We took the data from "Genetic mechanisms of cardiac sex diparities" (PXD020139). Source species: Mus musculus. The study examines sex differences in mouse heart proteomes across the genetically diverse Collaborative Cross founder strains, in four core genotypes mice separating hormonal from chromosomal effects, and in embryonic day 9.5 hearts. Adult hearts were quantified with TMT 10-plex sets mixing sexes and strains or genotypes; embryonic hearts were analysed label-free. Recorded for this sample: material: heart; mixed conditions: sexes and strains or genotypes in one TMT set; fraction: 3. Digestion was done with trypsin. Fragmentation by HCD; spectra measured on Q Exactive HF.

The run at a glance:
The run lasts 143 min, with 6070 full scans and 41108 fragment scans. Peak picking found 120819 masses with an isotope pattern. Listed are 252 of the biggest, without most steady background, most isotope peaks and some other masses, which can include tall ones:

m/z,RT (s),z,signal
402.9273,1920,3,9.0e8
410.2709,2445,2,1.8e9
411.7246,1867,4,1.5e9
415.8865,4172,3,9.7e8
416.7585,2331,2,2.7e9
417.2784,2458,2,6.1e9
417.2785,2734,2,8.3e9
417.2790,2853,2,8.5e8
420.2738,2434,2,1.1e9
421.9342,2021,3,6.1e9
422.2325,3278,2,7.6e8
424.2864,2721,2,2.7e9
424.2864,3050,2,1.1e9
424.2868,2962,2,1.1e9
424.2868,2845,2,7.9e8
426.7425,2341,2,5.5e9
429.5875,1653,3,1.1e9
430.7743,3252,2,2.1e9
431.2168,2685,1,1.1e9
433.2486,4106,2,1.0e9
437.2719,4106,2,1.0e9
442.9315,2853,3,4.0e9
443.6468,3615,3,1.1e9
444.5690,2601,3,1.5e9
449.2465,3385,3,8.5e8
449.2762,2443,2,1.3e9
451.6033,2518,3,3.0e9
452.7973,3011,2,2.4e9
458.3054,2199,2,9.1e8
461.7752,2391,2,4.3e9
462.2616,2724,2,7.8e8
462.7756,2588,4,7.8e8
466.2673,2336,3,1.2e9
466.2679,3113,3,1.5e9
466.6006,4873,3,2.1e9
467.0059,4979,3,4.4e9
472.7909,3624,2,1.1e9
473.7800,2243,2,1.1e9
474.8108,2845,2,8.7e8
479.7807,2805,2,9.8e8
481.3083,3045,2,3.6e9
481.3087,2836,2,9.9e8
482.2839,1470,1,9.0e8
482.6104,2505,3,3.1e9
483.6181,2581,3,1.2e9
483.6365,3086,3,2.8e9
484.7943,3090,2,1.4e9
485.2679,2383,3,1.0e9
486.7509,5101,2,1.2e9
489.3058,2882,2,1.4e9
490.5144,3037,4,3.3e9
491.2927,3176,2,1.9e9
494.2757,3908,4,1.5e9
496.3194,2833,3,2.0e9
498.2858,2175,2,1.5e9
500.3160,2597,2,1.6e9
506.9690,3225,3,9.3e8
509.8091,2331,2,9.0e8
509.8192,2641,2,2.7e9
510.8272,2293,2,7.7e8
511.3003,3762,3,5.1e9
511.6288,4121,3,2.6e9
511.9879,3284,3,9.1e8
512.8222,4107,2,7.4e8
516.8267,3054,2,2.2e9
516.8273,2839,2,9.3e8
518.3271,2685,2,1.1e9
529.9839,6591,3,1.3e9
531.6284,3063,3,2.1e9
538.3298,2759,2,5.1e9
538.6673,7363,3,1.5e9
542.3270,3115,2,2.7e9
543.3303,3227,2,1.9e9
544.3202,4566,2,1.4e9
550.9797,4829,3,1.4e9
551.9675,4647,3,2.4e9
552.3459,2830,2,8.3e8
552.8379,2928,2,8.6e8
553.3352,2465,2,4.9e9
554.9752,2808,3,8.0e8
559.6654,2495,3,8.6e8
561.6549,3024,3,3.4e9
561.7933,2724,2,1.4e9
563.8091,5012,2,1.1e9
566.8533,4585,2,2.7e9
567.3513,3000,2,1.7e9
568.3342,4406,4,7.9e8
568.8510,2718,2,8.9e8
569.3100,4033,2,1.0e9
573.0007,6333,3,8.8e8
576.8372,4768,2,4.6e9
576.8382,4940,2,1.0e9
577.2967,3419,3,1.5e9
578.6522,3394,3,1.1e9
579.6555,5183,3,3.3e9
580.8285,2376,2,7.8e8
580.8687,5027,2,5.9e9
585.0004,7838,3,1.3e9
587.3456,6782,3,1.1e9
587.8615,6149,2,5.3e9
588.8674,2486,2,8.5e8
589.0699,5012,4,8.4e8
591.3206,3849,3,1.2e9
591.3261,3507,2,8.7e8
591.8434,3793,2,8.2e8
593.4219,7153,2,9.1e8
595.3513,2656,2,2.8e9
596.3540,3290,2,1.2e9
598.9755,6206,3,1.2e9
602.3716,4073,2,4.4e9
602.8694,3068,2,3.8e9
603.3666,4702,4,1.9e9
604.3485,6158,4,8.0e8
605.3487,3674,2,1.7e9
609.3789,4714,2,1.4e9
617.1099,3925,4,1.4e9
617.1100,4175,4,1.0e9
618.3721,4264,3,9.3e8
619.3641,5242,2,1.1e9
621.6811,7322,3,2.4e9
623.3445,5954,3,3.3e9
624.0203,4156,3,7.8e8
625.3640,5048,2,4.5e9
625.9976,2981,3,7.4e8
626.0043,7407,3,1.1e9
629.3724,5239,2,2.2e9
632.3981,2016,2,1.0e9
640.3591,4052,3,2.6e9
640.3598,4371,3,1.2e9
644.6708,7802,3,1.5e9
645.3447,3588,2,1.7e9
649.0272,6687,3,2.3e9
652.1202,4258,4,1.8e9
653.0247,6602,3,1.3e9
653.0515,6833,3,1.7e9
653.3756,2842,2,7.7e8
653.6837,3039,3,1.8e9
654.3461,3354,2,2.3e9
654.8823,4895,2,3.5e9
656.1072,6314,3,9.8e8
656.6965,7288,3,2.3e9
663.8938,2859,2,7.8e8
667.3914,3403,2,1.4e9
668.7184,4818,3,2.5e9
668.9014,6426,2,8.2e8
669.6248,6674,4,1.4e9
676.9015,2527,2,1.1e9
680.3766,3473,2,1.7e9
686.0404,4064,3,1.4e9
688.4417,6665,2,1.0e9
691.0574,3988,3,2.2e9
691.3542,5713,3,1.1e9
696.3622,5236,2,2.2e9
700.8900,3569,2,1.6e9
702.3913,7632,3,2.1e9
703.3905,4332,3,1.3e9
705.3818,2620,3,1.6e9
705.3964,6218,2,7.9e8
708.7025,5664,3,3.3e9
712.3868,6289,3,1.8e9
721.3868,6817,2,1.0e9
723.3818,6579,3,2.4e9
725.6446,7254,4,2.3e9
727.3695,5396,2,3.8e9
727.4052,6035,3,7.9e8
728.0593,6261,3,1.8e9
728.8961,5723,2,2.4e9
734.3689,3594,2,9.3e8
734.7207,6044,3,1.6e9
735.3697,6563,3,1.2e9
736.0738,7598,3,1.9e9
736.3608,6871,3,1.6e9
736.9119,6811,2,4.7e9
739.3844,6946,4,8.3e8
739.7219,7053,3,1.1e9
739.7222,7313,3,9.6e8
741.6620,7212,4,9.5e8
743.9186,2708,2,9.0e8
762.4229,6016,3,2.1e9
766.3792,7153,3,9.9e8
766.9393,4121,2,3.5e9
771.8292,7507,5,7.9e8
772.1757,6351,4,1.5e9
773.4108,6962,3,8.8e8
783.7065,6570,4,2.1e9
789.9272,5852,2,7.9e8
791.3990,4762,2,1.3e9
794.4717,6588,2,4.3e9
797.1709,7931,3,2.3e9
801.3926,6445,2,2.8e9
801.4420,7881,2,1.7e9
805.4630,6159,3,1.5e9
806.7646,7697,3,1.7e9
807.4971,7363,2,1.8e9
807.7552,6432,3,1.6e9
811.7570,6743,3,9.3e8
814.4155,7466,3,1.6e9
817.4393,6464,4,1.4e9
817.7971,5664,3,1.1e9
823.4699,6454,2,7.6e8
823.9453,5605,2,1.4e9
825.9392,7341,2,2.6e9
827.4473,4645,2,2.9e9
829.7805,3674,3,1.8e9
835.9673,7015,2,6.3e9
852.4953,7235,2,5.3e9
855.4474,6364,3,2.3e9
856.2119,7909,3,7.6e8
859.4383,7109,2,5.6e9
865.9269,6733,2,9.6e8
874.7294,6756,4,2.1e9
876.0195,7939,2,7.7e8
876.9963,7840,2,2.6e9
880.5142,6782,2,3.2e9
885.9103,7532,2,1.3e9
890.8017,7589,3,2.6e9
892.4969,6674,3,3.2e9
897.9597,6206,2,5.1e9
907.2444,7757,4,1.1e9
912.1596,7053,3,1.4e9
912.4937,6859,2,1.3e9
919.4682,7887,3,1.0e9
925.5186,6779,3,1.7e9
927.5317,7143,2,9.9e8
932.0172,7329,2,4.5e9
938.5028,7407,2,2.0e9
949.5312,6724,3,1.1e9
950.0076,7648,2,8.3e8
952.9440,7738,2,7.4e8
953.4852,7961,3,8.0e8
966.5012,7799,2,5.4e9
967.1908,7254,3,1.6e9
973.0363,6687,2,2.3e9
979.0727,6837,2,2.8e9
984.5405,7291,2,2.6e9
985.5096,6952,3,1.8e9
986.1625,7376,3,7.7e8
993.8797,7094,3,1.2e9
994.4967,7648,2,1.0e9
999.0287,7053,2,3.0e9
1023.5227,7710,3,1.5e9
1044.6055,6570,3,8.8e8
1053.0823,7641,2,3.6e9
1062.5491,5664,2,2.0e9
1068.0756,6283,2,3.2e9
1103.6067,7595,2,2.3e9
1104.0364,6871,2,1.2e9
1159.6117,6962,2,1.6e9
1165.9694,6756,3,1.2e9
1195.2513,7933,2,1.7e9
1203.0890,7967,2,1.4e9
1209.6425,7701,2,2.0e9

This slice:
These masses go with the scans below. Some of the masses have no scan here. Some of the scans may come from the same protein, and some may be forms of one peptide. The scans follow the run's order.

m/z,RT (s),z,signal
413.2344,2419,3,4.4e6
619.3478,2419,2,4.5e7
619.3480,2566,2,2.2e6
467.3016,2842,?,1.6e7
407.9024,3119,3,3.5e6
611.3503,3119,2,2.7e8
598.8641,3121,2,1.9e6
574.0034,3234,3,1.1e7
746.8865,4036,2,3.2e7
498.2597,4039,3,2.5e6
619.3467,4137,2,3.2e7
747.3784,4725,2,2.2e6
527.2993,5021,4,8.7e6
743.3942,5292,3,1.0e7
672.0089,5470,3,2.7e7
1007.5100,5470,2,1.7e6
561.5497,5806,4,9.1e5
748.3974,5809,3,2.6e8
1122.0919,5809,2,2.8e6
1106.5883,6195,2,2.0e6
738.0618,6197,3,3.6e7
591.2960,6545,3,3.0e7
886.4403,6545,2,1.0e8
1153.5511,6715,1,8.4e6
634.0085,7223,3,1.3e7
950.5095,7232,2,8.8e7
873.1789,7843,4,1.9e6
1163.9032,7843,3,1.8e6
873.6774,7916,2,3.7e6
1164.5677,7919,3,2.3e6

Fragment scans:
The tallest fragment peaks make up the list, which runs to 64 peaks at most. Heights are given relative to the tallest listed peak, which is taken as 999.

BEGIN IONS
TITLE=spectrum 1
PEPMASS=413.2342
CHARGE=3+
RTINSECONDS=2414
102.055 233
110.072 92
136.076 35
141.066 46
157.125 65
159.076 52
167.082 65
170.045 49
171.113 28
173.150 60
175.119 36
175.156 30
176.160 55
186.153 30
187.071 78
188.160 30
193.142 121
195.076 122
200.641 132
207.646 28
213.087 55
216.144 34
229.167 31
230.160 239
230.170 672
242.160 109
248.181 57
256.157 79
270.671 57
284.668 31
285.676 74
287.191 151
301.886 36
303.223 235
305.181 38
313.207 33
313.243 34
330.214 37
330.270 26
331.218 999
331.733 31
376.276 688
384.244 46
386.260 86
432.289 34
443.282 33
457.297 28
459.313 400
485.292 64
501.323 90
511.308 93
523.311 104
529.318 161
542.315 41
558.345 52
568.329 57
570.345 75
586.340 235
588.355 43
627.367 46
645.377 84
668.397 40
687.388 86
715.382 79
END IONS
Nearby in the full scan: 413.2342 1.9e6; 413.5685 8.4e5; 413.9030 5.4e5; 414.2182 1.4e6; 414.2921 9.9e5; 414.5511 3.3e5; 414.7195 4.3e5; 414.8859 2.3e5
First choice: (tmt)-TPTGEM(ox)K(tmt) - 99%
Labelled peaks: 331.22 b1, 376.28 y1, 230.17 whole tag, 459.31 y2-CH4SO, 303.22 a1, 586.34 b4, 102.06 Imm-E, 529.32 b3, 523.31 y2, 511.31 b3-H2O, 501.32 a3, 687.39 a5, 645.38 y4-CH4SO, 715.38 b5, 568.33 b4-H2O, 558.35 a4, 588.36 y3-CH4SO

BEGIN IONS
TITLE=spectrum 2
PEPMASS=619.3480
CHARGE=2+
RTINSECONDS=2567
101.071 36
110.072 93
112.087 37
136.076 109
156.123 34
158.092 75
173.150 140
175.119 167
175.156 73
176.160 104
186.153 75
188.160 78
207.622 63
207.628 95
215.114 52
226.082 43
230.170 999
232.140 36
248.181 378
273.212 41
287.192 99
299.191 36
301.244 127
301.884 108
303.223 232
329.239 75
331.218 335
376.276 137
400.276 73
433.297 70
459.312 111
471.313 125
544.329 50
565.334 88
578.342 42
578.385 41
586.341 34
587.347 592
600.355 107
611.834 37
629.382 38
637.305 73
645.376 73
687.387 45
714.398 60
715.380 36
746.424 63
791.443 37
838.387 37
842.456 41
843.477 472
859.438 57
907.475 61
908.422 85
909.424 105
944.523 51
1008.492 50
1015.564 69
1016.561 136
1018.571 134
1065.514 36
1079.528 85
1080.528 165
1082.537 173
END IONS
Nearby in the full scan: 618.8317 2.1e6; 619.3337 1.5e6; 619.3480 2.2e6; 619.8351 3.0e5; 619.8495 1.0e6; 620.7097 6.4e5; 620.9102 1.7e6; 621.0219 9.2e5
The same neutral mass as scan 1, in a different charge state, but 3 min later. Recurring here: that scan's b1, b4, b5 and y1.
First choice: (tmt)-TPTGEM(ox)K(tmt) - 90%
Labelled peaks: 230.17 whole tag, 587.35 precursor-CH4SO++, 843.48 y6-CH4SO, 331.22 b1, 303.22 a1, 376.28 y1, 459.31 y2-CH4SO, 645.38 y4-CH4SO, 400.28 a2, 746.42 y5-CH4SO, 907.48 y6, 687.39 a5, 715.38 b5, 586.34 b4
Likely co-fragmented peptide: (tmt)-VAAENQYGR (2+, m/z 618.83): 175.12 y1, 232.14 y2, 471.31 b3, 600.36 b4, 637.31 y5, 714.40 b5, 842.46 b6, 908.42 y8

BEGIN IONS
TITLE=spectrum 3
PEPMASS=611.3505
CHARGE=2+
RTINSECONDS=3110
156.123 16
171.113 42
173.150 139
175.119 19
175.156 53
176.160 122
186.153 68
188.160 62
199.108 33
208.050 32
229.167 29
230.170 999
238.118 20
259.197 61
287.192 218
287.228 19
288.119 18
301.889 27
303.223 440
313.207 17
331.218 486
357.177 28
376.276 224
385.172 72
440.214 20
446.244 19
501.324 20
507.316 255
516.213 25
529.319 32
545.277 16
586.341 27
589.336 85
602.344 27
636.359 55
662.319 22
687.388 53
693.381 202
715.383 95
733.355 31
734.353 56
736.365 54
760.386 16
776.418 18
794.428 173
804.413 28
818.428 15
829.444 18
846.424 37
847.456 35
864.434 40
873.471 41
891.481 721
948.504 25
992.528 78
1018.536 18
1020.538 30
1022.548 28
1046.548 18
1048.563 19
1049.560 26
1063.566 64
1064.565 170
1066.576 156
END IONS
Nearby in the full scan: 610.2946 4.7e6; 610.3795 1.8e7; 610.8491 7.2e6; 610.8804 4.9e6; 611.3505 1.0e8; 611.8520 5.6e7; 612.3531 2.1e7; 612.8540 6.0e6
Relative to scan 1, this peptide measures about 15.99 Da lighter. Shared peaks include that scan's b1, b3, b4, b5 and y1. Shifted by that mass: scan 1's y2 to 507.32.
First choice: (tmt)-TPTGEMK(tmt) - 99%
Labelled peaks: 230.17 whole tag, 891.48 y6, 331.22 b1, 303.22 a1, 507.32 y2, 376.28 y1, 693.38 y4, 794.43 y5, 715.38 b5, 385.17 int PTGE, 636.36 y3, 687.39 a5, 171.11 int PT-CO, 873.47 y6-H2O, 846.42 b6, 199.11 int PT, 529.32 b3, 586.34 b4, 602.34 precursor-H2O++, 516.21 int PTGEM, 501.32 a3, 446.24 y6++, 288.12 int TGE, 776.42 y5-H2O, 818.43 a6

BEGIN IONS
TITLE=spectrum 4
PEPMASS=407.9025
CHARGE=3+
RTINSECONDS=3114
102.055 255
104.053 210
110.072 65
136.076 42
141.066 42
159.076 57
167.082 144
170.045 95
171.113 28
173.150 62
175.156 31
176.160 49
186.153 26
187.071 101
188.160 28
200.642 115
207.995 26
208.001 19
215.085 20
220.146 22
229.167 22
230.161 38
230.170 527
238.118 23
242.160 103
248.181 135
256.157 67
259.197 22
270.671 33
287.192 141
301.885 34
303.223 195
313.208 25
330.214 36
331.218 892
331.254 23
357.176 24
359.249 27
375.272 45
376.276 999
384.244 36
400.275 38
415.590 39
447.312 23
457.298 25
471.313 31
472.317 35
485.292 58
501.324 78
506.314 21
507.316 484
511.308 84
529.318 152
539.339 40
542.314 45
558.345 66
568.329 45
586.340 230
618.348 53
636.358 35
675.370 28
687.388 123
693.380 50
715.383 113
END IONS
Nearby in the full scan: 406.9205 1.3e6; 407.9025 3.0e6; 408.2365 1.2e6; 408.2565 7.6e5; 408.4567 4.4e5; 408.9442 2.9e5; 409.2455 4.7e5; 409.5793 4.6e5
The same neutral mass as scan 3, in a different charge state and at about the same time. The peaks in common include that scan's b1, b3, b4, b5, y1, y2, y3 and y4.
First choice: (tmt)-TPTGEMK(tmt) - 98%
Labelled peaks: 376.28 y1, 331.22 b1, 230.17 whole tag, 507.32 y2, 102.06 Imm-E, 586.34 b4, 104.05 Imm-M, 303.22 a1, 529.32 b3, 687.39 a5, 715.38 b5, 187.07 int GE, 511.31 b3-H2O, 501.32 a3, 558.35 a4, 159.08 int TG, 618.35 y3-H2O, 693.38 y4, 568.33 b4-H2O, 141.07 int TG-H2O, 400.28 a2, 636.36 y3, 675.37 y4-H2O, 359.25 y1-NH3

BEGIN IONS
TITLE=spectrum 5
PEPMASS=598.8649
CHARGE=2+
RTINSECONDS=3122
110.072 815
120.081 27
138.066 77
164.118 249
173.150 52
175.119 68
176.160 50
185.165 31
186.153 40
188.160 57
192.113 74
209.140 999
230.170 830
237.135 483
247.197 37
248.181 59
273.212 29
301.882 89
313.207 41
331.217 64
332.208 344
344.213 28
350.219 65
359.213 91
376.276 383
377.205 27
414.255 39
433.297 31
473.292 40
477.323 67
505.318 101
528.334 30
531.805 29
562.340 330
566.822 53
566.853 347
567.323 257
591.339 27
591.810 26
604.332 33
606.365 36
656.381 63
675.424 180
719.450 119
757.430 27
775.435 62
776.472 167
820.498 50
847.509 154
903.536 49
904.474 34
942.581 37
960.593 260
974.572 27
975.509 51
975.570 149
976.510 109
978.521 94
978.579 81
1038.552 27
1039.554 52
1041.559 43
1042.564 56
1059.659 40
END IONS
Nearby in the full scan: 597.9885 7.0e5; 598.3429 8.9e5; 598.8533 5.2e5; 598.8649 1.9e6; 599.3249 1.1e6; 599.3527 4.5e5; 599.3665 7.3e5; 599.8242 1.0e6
First choice: HVLATLGEK(tmt) - 99%
Labelled peaks: 209.14 a2, 230.17 whole tag, 110.07 Imm-H, 237.14 b2, 376.28 y1, 332.21 b3-H2O, 562.34 y3, 960.59 y7, 675.42 y4, 776.47 y5, 847.51 y6, 505.32 y2, 350.22 b3, 1059.66 y8, 942.58 y7-H2O

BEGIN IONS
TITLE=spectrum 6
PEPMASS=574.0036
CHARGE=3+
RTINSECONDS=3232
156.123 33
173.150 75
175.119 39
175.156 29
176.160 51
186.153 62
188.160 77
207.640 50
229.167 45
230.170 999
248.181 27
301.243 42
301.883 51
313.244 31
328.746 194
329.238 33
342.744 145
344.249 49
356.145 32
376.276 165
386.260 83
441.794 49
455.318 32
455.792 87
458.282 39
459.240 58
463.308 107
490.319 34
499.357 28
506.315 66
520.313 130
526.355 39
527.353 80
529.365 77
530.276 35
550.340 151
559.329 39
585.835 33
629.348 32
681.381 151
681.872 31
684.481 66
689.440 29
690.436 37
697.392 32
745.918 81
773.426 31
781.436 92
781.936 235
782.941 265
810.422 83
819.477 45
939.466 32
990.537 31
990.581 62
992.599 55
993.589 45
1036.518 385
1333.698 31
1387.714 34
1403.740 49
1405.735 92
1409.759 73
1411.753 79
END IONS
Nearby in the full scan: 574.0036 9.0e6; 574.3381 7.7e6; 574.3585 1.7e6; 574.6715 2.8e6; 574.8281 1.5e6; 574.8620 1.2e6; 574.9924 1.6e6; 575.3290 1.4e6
First choice: (tmt)-PK(tmt)PEEMSSK(tmt) - 99%
Labelled peaks: 230.17 whole tag, 1036.52 y7, 376.28 y1, 550.34 y3, 681.38 y4, 342.74 b2++, 520.31 b5++, 463.31 y2, 455.79 b4++, 810.42 y5, 684.48 b2, 585.84 b6++, 356.15 int PEE, 697.39 y8++, 629.35 b7++, 939.47 y6

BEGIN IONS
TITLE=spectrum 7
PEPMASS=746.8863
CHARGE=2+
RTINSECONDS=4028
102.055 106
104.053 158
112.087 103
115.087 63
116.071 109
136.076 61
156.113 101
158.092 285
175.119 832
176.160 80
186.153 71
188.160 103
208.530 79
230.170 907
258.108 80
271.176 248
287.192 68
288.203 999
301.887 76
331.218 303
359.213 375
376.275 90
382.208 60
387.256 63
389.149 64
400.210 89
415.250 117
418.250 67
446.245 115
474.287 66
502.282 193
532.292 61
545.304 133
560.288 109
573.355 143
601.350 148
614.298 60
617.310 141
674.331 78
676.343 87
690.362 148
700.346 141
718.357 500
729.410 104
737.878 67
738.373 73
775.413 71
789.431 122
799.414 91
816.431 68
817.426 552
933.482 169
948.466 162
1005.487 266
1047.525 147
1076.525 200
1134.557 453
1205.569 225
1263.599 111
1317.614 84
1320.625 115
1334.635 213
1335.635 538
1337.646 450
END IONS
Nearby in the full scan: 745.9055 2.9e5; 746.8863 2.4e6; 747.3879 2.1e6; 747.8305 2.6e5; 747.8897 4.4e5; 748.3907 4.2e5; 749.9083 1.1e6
First choice: (tmt)-ESNGTVMGAELR - 99%
Labelled peaks: 288.20 y2, 230.17 whole tag, 175.12 y1, 817.43 b6, 718.36 b5, 1134.56 y11, 359.21 b1, 331.22 a1, 158.09 y1-NH3, 1005.49 b8, 271.18 y2-NH3, 1205.57 b10, 1076.53 b9, 933.48 y9, 948.47 b7, 104.05 Imm-M, 690.36 a5, 1047.53 y10, 700.35 b5-H2O, 617.31 b4, 545.30 y5, 789.43 a6, 446.25 b2, 560.29 b3, 102.06 Imm-E, 112.09 Imm-R-NH3, 799.41 b6-H2O, 676.34 y6, 258.11 int GAE, 738.37 precursor-NH3++, 775.41 y7, 418.25 a2, 737.88 precursor-H2O++, 389.15 int MGAE, 532.29 a3

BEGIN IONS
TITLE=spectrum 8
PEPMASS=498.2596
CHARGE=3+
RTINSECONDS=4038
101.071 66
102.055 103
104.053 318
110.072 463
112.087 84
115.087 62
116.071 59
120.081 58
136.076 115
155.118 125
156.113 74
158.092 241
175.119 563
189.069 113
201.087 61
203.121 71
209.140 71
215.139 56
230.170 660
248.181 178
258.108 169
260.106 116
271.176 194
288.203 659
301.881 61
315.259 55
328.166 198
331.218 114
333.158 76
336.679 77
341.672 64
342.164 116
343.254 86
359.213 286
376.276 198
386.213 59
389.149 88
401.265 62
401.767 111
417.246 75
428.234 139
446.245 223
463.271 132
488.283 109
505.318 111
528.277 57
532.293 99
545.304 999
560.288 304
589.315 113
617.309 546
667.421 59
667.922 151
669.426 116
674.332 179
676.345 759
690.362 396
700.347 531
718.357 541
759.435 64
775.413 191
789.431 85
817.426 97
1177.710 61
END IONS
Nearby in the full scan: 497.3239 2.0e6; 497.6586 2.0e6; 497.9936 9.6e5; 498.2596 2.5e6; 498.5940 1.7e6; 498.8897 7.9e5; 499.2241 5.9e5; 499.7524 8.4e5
Same neutral mass as scan 7, at another charge and at about the same time. Shared peaks include that scan's b4, b5, b6, y1, y2, y5, y6 and y7.
First choice: (tmt)-ESNGTVMGAELR - 99%
Labelled peaks: 545.30 y5, 676.35 y6, 230.17 whole tag, 288.20 y2, 175.12 y1, 617.31 b4, 718.36 b5, 700.35 b5-H2O, 690.36 a5, 104.05 Imm-M, 560.29 b3, 359.21 b1, 158.09 y1-NH3, 446.25 b2, 271.18 y2-NH3, 775.41 y7, 258.11 int GAE, 428.23 b2-H2O, 260.11 int MGA, 331.22 a1, 189.07 int MG, 589.32 a4, 488.28 y4, 102.06 Imm-E, 532.29 a3, 817.43 b6, 389.15 int MGAE, 789.43 a6, 112.09 Imm-R-NH3, 417.25 y3, 201.09 int AE, 528.28 y5-NH3

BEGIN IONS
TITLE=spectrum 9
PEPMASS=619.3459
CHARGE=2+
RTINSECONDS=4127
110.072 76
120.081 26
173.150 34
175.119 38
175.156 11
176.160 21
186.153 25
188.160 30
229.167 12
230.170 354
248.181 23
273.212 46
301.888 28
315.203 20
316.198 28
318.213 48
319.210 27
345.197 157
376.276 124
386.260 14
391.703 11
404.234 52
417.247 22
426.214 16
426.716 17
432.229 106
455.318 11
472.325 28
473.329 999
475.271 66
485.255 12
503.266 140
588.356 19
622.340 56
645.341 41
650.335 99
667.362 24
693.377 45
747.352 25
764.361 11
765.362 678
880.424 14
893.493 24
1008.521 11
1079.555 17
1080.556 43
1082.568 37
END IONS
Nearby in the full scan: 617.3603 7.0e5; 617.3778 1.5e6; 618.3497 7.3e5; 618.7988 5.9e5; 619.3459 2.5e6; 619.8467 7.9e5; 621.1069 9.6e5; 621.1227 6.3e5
First choice: (tmt)-DSAFDPK(tmt) - 99%
Labelled peaks: 473.33 y2, 765.36 b5, 230.17 whole tag, 345.20 b1, 503.27 b3, 376.28 y1, 432.23 b2, 650.34 b4, 475.27 a3, 622.34 a4, 404.23 a2, 120.08 Imm-F, 747.35 b5-H2O, 893.49 y6, 588.36 y3, 485.26 b3-H2O, 455.32 y2-H2O

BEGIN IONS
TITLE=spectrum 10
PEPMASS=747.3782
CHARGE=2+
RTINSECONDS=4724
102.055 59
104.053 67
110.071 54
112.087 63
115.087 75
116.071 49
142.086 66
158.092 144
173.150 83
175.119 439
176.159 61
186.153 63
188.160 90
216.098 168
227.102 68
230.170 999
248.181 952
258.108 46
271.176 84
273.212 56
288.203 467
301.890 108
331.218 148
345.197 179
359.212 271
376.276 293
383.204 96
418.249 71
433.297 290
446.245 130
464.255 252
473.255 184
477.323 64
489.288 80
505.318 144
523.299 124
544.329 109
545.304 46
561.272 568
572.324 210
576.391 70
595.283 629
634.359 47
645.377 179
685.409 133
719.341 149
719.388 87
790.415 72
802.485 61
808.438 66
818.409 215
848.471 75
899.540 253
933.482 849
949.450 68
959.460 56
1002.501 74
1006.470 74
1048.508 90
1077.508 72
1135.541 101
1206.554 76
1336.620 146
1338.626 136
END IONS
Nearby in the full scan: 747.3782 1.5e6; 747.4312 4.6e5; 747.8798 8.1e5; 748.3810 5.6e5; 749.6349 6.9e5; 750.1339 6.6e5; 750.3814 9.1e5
Relative to scan 7, this peptide measures about 0.98 Da heavier. The peaks in common include scan 7's b1, b2, y1, y2, y5 and y9. Moved by the same mass: that scan's b3 to 561.27, b5 to 719.34, b6 to 818.41, b7 to 949.45, b8 to 1006.47.
First choice: (tmt)-ESN(deam)GTVMGAELR - 99%
Labelled peaks: 230.17 whole tag, 933.48 y9, 561.27 b3, 288.20 y2, 175.12 y1, 359.21 b1, 818.41 b6, 719.34 b5, 331.22 a1, 158.09 y1-NH3, 446.25 b2, 1135.54 y11, 1048.51 y10, 271.18 y2-NH3, 1206.55 b10, 1006.47 b8, 790.42 a6, 1077.51 b9, 418.25 a2, 949.45 b7, 104.05 Imm-M, 112.09 Imm-R-NH3, 102.06 Imm-E, 258.11 int GAE, 545.30 y5

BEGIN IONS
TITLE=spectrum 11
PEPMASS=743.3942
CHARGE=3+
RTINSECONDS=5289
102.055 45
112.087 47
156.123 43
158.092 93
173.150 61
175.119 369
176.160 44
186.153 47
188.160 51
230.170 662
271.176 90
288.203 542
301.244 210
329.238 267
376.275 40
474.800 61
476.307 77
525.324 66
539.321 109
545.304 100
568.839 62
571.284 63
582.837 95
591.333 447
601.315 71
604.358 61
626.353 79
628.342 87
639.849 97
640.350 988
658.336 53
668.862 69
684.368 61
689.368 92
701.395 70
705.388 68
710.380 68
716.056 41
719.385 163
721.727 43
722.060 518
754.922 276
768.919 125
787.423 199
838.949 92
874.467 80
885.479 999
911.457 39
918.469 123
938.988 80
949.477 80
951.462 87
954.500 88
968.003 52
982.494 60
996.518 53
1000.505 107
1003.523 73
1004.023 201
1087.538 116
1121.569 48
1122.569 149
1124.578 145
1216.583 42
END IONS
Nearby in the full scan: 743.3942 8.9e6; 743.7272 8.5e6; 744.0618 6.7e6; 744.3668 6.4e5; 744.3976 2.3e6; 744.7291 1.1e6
Compared with scan 10, this peptide measures about 734.42 Da heavier. Recurring here: scan 10's y1, y2 and y5.
First choice: (tmt)-VFDK(tmt)ESN(deam)GTVM(ox)GAELR - 99%
Labelled peaks: 885.48 y9-CH4SO, 640.35 b7++, 230.17 whole tag, 288.20 y2, 722.06 precursor-CH4SO+++, 591.33 b3, 175.12 y1, 329.24 b1, 301.24 a1, 719.39 b9++, 768.92 b10++, 1087.54 y11-CH4SO, 539.32 b5++, 1000.51 y10-CH4SO, 545.30 y5, 582.84 b6++, 158.09 y1-NH3, 689.37 int DK(tmt)ES, 271.18 y2-NH3, 628.34 y6-CH4SO, 949.48 y9, 476.31 b2, 668.86 b8++, 710.38 b9-H2O++, 474.80 b4++, 112.09 Imm-R-NH3, 102.06 Imm-E, 1216.58 y12-CH4SO

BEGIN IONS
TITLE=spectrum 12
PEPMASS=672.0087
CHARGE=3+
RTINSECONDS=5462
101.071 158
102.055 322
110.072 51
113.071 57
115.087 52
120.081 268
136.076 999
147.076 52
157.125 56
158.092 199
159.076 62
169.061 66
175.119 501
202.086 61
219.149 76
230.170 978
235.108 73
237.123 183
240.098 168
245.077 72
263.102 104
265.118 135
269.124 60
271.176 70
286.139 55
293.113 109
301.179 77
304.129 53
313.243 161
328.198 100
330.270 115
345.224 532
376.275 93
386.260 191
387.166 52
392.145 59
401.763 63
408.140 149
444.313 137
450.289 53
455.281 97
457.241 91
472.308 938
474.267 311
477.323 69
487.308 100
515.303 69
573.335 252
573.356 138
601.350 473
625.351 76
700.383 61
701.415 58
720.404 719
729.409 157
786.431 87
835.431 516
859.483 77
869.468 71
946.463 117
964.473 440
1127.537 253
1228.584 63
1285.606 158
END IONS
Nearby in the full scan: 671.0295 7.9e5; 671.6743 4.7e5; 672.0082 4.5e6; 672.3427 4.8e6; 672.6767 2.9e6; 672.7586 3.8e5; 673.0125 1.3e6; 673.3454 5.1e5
First choice: NK(tmt)EQGTYEDFVEGLR - 99%
Labelled peaks: 136.08 Imm-Y, 230.17 whole tag, 472.31 b2, 720.40 y6, 345.22 y3, 835.43 y7, 175.12 y1, 601.35 b3, 964.47 y8, 102.06 Imm-E, 474.27 y4, 120.08 Imm-F, 1127.54 y9, 573.34 y5, 158.09 y1-NH3, 237.12 int TY-CO, 101.07 Imm-Q, 1285.61 y11, 729.41 b4, 408.14 int YED, 573.36 a3, 444.31 a2, 265.12 int TY, 946.46 y8-H2O, 293.11 int YE, 263.10 int DF, 328.20 y3-NH3, 487.31 int K(tmt)E, 455.28 b2-NH3, 457.24 y4-NH3, 786.43 b5, 301.18 b3++, 235.11 int DF-CO, 245.08 int ED, 869.47 b6-H2O, 271.18 y2-NH3, 1228.58 y10, 159.08 int GT, 392.15 int EDF, 701.42 a4, 286.14 int VEG

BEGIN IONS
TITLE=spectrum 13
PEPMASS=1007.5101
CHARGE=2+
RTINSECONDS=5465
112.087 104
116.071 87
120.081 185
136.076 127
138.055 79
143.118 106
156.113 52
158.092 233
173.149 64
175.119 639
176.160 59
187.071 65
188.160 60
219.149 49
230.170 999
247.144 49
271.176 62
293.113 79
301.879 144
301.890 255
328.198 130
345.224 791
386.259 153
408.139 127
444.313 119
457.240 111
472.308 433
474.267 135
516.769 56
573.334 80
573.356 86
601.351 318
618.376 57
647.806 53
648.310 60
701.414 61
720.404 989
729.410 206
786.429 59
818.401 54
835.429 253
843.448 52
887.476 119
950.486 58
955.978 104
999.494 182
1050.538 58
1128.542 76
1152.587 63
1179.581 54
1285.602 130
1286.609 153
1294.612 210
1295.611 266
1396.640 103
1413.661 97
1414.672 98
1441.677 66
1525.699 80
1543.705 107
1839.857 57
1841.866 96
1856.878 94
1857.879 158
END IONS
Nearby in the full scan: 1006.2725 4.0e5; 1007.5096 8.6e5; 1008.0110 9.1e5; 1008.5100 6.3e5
Same neutral mass as scan 12, in a different charge state and at about the same time. The peaks in common include scan 12's b5, y1, y3, y4, y5, y6, y7 and y11.
First choice: NK(tmt)EQGTYEDFVEGLR - 99%
Labelled peaks: 230.17 whole tag, 720.40 y6, 345.22 y3, 175.12 y1, 472.31 b2, 601.35 b3, 1295.61 b9 isotope, 835.43 y7, 158.09 y1-NH3, 1294.61 b9, 729.41 b4, 120.08 Imm-F, 1286.61 y11 isotope, 474.27 y4, 1285.60 y11, 328.20 y3-NH3, 408.14 int YED, 136.08 Imm-Y, 444.31 a2, 887.48 b6, 457.24 y4-NH3, 112.09 Imm-R-NH3, 1396.64 y12-NH3, 1414.67 y12 isotope, 1413.66 y12, 573.36 a3, 573.33 y5, 293.11 int YE, 1441.68 b10, 187.07 int EG, 271.18 y2-NH3, 701.41 a4, 648.31 b9++ isotope, 786.43 b5, 950.49 y14++, 1050.54 b7, 516.77 b7-H2O++, 818.40 y7-NH3, 1179.58 b8, 647.81 b9++, 219.15 int FV-CO, 247.14 int FV

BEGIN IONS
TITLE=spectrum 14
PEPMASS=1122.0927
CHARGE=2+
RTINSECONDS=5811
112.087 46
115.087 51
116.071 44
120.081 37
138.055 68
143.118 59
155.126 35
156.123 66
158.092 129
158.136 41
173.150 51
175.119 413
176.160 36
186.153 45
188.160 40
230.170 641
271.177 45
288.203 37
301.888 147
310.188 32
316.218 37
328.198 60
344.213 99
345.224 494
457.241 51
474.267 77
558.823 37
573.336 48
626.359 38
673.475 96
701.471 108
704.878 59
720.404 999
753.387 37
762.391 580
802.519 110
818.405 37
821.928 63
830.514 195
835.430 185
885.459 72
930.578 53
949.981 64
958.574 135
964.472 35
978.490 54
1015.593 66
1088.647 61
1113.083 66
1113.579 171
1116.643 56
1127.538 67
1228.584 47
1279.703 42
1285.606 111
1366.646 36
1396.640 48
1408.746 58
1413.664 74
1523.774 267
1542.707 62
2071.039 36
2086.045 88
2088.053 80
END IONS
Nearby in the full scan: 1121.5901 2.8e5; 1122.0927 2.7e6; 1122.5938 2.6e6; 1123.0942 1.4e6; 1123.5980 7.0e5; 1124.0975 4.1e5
Against scan 13, this peptide measures about 229.17 Da heavier. Shared peaks include that scan's y1, y3, y4, y5, y6, y7, y11 and y12. Moved by the same mass: that scan's b2 to 701.47, b3 to 830.51, b4 to 958.57, b5 to 1015.59, b6 to 1116.64.
First choice: (tmt)-NK(tmt)EQGTYEDFVEGLR - 99%
Labelled peaks: 720.40 y6, 230.17 whole tag, 762.39 b9++, 345.22 y3, 175.12 y1, 1523.77 b9, 830.51 b3, 835.43 y7, 1113.58 precursor-NH3++, 958.57 b4, 158.09 y1-NH3, 1285.61 y11, 802.52 a3, 701.47 b2, 344.21 b1, 673.48 a2, 474.27 y4, 1413.66 y12, 885.46 b11++, 1127.54 y9, 1113.08 precursor-H2O++, 1015.59 b5, 949.98 b12++, 1542.71 y13, 1088.65 a6, 328.20 y3-NH3, 704.88 b8++, 1408.75 b8, 1116.64 b6, 978.49 b13++, 930.58 a4, 457.24 y4-NH3, 573.34 y5, 1396.64 y12-NH3, 1228.58 y10, 112.09 Imm-R-NH3, 271.18 y2-NH3, 1279.70 b7, 753.39 b9-H2O++, 120.08 Imm-F, 818.41 y7-NH3, 288.20 y2, 316.22 a1, 964.47 y8

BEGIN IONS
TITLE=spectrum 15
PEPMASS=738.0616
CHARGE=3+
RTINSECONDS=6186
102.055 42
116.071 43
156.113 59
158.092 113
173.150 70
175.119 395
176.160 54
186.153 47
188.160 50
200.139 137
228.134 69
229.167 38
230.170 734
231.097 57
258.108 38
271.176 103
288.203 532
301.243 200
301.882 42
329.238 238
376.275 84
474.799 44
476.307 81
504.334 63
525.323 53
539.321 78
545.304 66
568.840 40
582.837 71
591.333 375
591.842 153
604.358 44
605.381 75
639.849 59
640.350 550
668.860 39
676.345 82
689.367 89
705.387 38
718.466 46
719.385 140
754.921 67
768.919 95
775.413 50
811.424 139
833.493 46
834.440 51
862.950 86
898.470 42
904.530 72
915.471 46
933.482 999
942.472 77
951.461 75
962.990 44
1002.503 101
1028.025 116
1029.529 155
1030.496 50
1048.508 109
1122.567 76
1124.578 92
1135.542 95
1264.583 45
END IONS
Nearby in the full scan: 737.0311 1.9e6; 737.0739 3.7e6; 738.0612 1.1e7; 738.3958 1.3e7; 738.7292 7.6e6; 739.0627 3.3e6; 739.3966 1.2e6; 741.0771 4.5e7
Against scan 11, the neutral mass is about 16.00 Da lighter. Shared peaks include that scan's b6++, b7++, b8++, b9++, b10++, y1, y2 and y5. Shifted by that mass: scan 11's y9 to 933.48.
First choice: (tmt)-VFDK(tmt)ESN(deam)GTVMGAELR - 99%
Labelled peaks: 933.48 y9, 230.17 whole tag, 640.35 b7++, 288.20 y2, 175.12 y1, 591.33 b3, 329.24 b1, 301.24 a1, 719.39 b9++, 811.42 y13++, 158.09 y1-NH3, 1048.51 y10, 271.18 y2-NH3, 1135.54 y11, 768.92 b10++, 689.37 int DK(tmt)ES, 862.95 b12++, 676.35 y6, 476.31 b2, 539.32 b5++, 942.47 y15++, 582.84 b6++, 545.30 y5, 834.44 b11++, 775.41 y7, 1030.50 y10-H2O, 915.47 y9-H2O, 1264.58 y12, 474.80 b4++, 962.99 b14++, 898.47 b13++, 102.06 Imm-E, 668.86 b8++, 258.11 int GAE

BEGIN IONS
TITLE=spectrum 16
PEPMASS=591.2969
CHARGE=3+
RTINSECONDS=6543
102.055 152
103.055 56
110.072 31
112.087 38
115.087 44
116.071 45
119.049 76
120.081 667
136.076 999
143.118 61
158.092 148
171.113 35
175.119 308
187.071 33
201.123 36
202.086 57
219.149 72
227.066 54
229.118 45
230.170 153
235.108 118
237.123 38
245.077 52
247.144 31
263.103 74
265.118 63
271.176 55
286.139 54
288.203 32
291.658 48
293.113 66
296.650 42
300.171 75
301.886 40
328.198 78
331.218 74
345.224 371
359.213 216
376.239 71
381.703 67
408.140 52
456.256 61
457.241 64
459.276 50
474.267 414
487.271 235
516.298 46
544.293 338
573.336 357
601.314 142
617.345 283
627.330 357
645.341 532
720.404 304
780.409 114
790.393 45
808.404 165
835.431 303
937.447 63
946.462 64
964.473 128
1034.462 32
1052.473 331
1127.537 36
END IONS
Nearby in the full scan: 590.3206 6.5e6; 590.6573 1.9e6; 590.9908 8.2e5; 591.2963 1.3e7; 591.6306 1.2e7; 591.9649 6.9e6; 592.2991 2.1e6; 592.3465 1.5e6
Compared with scan 12, this peptide measures about 242.14 Da lighter. Recurring here: scan 12's y1, y3, y4, y5, y6, y7, y8 and y9. Moved by the same mass: that scan's b3 to 359.21 (b1 here), b4 to 487.27 (b2 here), b5 to 544.29 (b3 here).
First choice: (tmt)-EQGTYEDFVEGLR - 99%
Labelled peaks: 136.08 Imm-Y, 120.08 Imm-F, 645.34 b4, 474.27 y4, 345.22 y3, 573.34 y5, 627.33 b4-H2O, 544.29 b3, 1052.47 b7, 175.12 y1, 720.40 y6, 835.43 y7, 617.35 a4, 487.27 b2, 359.21 b1, 808.40 b5, 230.17 whole tag, 102.06 Imm-E, 158.09 y1-NH3, 964.47 y8, 235.11 int DF-CO, 780.41 a5, 328.20 y3-NH3, 263.10 int DF, 331.22 a1, 219.15 int FV-CO, 293.11 int YE, 946.46 y8-H2O, 457.24 y4-NH3, 265.12 int TY, 937.45 b6, 143.12 int GL-CO, 456.26 y4-H2O, 271.18 y2-NH3, 227.07 int ED-H2O, 286.14 int VEG, 408.14 int YED, 245.08 int ED, 459.28 a2, 516.30 a3, 790.39 b5-H2O, 229.12 int VE, 112.09 Imm-R-NH3, 237.12 int TY-CO, 201.12 int VE-CO, 1127.54 y9, 171.11 int GL, 187.07 int EG, 288.20 y2, 1034.46 b7-H2O, 247.14 int FV

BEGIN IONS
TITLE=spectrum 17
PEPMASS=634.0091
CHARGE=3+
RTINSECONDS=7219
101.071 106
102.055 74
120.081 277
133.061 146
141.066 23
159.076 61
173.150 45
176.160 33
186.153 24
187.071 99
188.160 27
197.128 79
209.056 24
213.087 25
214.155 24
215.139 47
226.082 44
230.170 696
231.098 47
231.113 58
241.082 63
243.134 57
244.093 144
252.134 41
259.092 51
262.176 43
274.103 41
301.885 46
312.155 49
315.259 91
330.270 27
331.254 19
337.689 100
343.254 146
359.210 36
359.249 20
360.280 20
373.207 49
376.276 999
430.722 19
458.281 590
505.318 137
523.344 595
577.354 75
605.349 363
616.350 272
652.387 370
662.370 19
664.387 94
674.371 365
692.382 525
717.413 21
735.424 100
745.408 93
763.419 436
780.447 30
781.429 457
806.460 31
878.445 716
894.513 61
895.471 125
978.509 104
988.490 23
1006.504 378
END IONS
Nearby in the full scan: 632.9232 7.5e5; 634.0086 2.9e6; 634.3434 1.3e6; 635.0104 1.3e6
First choice: (tmt)-IDFSADQIEEFK(tmt) - 99%
Labelled peaks: 376.28 y1, 878.45 b6, 230.17 whole tag, 523.34 y2, 458.28 b2, 692.38 b4, 781.43 y4, 763.42 b5, 1006.50 b7, 652.39 y3, 674.37 b4-H2O, 605.35 b3, 120.08 Imm-F, 343.25 b1, 244.09 int DQ, 101.07 Imm-Q, 978.51 a7, 735.42 a5, 187.07 int AD, 664.39 a4, 745.41 b5-H2O, 315.26 a1, 577.35 a3, 102.06 Imm-E, 241.08 int EE-H2O, 894.51 y5, 159.08 int SA, 243.13 int IE, 259.09 int EE, 231.10 int EE-CO, 215.14 int IE-CO, 262.18 y2++, 274.10 int SAD, 141.07 int SA-H2O, 988.49 b7-H2O, 359.25 y1-NH3

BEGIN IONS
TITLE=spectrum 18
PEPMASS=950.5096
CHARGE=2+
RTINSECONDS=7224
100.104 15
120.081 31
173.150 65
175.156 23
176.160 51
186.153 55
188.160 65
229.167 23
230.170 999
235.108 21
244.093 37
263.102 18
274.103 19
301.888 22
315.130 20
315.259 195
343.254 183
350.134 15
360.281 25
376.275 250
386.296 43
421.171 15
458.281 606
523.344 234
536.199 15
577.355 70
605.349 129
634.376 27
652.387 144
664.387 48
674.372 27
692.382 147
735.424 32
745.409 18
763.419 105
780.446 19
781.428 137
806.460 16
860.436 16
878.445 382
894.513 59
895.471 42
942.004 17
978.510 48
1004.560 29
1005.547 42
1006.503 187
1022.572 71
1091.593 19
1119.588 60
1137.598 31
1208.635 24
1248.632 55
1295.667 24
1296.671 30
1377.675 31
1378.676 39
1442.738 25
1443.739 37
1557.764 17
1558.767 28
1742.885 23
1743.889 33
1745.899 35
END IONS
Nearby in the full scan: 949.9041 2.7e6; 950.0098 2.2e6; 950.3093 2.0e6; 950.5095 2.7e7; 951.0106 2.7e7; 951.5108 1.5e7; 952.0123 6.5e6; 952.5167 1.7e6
Same neutral mass as scan 17, at another charge and at about the same time. Recurring here: that scan's b5, b6, b7, y1, y2, y3, y4 and y5.
First choice: (tmt)-IDFSADQIEEFK(tmt) - 99%
Labelled peaks: 230.17 whole tag, 458.28 b2, 878.45 b6, 376.28 y1, 523.34 y2, 315.26 a1, 1006.50 b7, 343.25 b1, 692.38 b4, 652.39 y3, 781.43 y4, 605.35 b3, 763.42 b5, 1022.57 y6, 577.36 a3, 1119.59 b8, 894.51 y5, 1248.63 b9, 978.51 a7, 664.39 a4, 1005.55 y6-NH3, 1378.68 b10 isotope, 244.09 int DQ, 1443.74 y10 isotope, 735.42 a5, 1377.68 b10, 1137.60 y7, 120.08 Imm-F, 1296.67 y9 isotope, 1004.56 y6-H2O, 1558.77 y11 isotope, 634.38 y3-H2O, 674.37 b4-H2O, 1442.74 y10, 1208.64 y8, 1295.67 y9, 235.11 int FS, 315.13 int ADQ, 1091.59 a8, 274.10 int SAD, 263.10 int DF, 745.41 b5-H2O, 1557.76 y11, 860.44 b6-H2O, 421.17 int DFSA, 350.13 int DFS

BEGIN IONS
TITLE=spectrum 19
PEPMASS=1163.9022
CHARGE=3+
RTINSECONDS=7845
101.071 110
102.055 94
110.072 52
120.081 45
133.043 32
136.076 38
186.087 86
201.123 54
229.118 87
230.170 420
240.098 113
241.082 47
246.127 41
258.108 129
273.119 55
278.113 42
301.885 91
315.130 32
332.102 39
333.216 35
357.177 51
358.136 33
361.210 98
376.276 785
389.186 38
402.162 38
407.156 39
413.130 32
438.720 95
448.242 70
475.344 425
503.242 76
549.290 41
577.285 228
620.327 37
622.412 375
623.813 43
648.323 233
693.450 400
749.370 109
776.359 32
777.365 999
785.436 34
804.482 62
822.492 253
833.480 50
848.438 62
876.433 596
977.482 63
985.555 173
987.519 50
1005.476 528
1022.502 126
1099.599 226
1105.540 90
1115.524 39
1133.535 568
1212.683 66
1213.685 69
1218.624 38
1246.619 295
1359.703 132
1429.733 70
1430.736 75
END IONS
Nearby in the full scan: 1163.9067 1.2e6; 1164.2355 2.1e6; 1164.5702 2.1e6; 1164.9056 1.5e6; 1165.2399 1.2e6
First choice: (tmt)-MSEAEVEQLLSGQEDANGC(cam)INYEAFVK(tmt) - 99%
Labelled peaks: 777.37 b5, 376.28 y1, 876.43 b6, 1133.54 b8, 1005.48 b7, 475.34 y2, 230.17 whole tag, 693.45 y4, 622.41 y3, 1246.62 b9, 822.49 y5, 648.32 b4, 577.29 b3, 1099.60 y7, 985.56 y6, 1359.70 b10, 258.11 int EQ, 240.10 int EQ-H2O, 101.07 Imm-Q, 749.37 a5, 361.21 b1, 102.06 Imm-E, 1105.54 a8, 229.12 int EV, 186.09 int GQ, 1430.74 y10 isotope, 448.24 b2, 1429.73 y10, 1213.69 y8 isotope, 1212.68 y8, 977.48 a7, 848.44 a6, 804.48 y5-H2O, 273.12 int SGQ, 201.12 int LS, 357.18 int VEQ, 120.08 Imm-F, 278.11 int NY, 549.29 a3, 1115.52 b8-H2O, 407.16 int NYE, 332.10 int NGC(cam), 402.16 int SGQE, 136.08 Imm-Y, 1218.62 a9, 620.33 a4, 333.22 a1, 358.14 int DANG, 133.04 Imm-C(cam), 315.13 int GQE

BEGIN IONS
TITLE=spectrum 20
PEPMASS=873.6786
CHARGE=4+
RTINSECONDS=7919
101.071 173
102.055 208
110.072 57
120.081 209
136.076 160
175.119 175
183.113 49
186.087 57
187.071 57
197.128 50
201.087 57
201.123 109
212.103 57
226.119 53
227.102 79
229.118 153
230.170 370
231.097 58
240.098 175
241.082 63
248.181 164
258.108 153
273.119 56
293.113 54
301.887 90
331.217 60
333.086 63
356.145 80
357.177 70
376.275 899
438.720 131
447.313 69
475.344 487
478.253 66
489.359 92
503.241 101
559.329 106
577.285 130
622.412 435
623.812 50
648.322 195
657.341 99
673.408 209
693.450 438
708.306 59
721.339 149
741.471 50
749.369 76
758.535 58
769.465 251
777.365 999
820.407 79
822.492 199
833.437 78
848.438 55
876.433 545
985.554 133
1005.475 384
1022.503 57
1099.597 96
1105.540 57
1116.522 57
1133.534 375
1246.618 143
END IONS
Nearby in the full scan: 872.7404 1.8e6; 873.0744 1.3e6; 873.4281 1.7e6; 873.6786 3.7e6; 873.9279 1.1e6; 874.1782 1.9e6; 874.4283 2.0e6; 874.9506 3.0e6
First choice: (tmt)-MSEAEVEQLLSGQEDAN(deam)GC(cam)INYEAFVK(tmt) at M+1 - 70%; or (tmt)-MSEAEVEQLLSGQEDANGC(cam)INYEAFVK(tmt) at M+2 - 15%
Labelled peaks (best match): 777.37 b5, 376.28 y1, 876.43 b6, 475.34 y2, 693.45 y4, 622.41 y3, 1005.48 b7, 1133.53 b8, 230.17 whole tag, 120.08 Imm-F, 102.06 Imm-E, 822.49 y5, 648.32 b4, 240.10 int EQ-H2O, 101.07 Imm-Q, 136.08 Imm-Y, 229.12 int EV, 258.11 int EQ, 1246.62 b9, 985.55 y6, 577.29 b3, 201.12 int LS, 1099.60 y7, 749.37 a5, 357.18 int VEQ, 333.09 int N(deam)GC(cam), 1105.54 a8, 201.09 int EA, 186.09 int GQ, 187.07 int DA, 273.12 int SGQ, 848.44 a6, 293.11 int YE, 183.11 int LS-H2O

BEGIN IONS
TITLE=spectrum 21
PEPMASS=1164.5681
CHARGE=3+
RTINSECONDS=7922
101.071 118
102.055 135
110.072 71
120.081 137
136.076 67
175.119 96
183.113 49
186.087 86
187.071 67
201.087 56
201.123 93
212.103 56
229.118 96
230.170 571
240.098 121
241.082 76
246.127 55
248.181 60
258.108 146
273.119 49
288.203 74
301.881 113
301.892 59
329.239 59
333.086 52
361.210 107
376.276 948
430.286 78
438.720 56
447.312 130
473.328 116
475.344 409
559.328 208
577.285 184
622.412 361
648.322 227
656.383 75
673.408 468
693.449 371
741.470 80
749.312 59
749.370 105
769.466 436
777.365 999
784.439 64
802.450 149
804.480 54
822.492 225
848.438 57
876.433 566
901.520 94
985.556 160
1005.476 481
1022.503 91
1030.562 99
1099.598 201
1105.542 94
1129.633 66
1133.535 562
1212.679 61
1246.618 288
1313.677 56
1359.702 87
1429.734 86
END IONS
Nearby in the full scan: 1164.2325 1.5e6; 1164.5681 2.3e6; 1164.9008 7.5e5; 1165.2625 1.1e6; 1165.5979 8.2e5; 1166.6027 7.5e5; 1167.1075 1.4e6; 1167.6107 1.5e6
First choice: (tmt)-MSEAEVEQLLSGQEDAN(deam)GC(cam)INYEAFVK(tmt) at M+1 - 80%
Labelled peaks: 777.37 b5, 376.28 y1, 230.17 whole tag, 876.43 b6, 1133.54 b8, 1005.48 b7, 475.34 y2, 693.45 y4, 622.41 y3, 1246.62 b9, 648.32 b4, 822.49 y5, 1099.60 y7, 577.29 b3, 985.56 y6, 258.11 int EQ, 120.08 Imm-F, 102.06 Imm-E, 240.10 int EQ-H2O, 101.07 Imm-Q, 361.21 b1, 749.37 a5, 229.12 int EV, 1105.54 a8, 201.12 int LS, 1359.70 b10, 186.09 int GQ, 1429.73 y10, 187.07 int DA, 136.08 Imm-Y, 1212.68 y8, 848.44 a6, 201.09 int EA, 804.48 y5-H2O, 333.09 int N(deam)GC(cam), 273.12 int SGQ, 183.11 int LS-H2O

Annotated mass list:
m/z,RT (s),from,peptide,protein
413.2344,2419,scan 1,(tmt)-TPTGEM(ox)K(tmt),Myl4
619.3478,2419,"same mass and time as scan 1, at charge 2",(tmt)-TPTGEM(ox)K(tmt),Myl4
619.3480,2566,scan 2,(tmt)-TPTGEM(ox)K(tmt),Myl4
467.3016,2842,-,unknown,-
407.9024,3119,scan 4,(tmt)-TPTGEMK(tmt),Myl4
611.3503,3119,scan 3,(tmt)-TPTGEMK(tmt),Myl4
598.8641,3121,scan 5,HVLATLGEK(tmt),Myl4 (or a close relative)
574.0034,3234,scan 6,(tmt)-PK(tmt)PEEMSSK(tmt),Myl4
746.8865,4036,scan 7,(tmt)-ESNGTVMGAELR,Myl4
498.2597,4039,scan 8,(tmt)-ESNGTVMGAELR,Myl4
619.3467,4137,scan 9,(tmt)-DSAFDPK(tmt),Myl4
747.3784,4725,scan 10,(tmt)-ESN(deam)GTVMGAELR,Myl4
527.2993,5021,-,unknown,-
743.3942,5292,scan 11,(tmt)-VFDK(tmt)ESN(deam)GTVM(ox)GAELR,Myl4
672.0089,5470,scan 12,NK(tmt)EQGTYEDFVEGLR,Myl4
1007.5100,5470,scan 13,NK(tmt)EQGTYEDFVEGLR,Myl4
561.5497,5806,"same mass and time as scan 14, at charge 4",(tmt)-NK(tmt)EQGTYEDFVEGLR,Myl4
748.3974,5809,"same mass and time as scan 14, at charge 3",(tmt)-NK(tmt)EQGTYEDFVEGLR,Myl4
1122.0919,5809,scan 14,(tmt)-NK(tmt)EQGTYEDFVEGLR,Myl4
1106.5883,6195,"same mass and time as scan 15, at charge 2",(tmt)-VFDK(tmt)ESN(deam)GTVMGAELR,Myl4
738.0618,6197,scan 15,(tmt)-VFDK(tmt)ESN(deam)GTVMGAELR,Myl4
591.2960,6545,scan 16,(tmt)-EQGTYEDFVEGLR,Myl4
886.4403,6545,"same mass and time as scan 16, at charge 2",(tmt)-EQGTYEDFVEGLR,Myl4
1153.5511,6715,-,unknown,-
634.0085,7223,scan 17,(tmt)-IDFSADQIEEFK(tmt),Myl4
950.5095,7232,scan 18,(tmt)-IDFSADQIEEFK(tmt),Myl4
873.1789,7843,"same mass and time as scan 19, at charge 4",(tmt)-MSEAEVEQLLSGQEDANGC(cam)INYEAFVK(tmt),Myl4
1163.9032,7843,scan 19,(tmt)-MSEAEVEQLLSGQEDANGC(cam)INYEAFVK(tmt),Myl4
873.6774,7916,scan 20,(tmt)-MSEAEVEQLLSGQEDAN(deam)GC(cam)INYEAFVK(tmt) at M+1 (uncertain),Myl4
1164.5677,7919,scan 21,(tmt)-MSEAEVEQLLSGQEDAN(deam)GC(cam)INYEAFVK(tmt) at M+1 (uncertain),"Myl4, if the peptide is right"

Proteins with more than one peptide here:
- Scans 1, 2, 3, 4, 5, 6, 7, 8, 9, 10, 11, 12, 13, 14, 15, 16, 17, 18, 19 and 20: 10 peptides of Myosin light chain 4 (Myl4, P09541). These scans cover residues 32-38, 42-53, 62-68, 97-105 and 122-188 of its 193 residues. 1 of the peptides could also come from a close relative. Scan 21 may belong here too.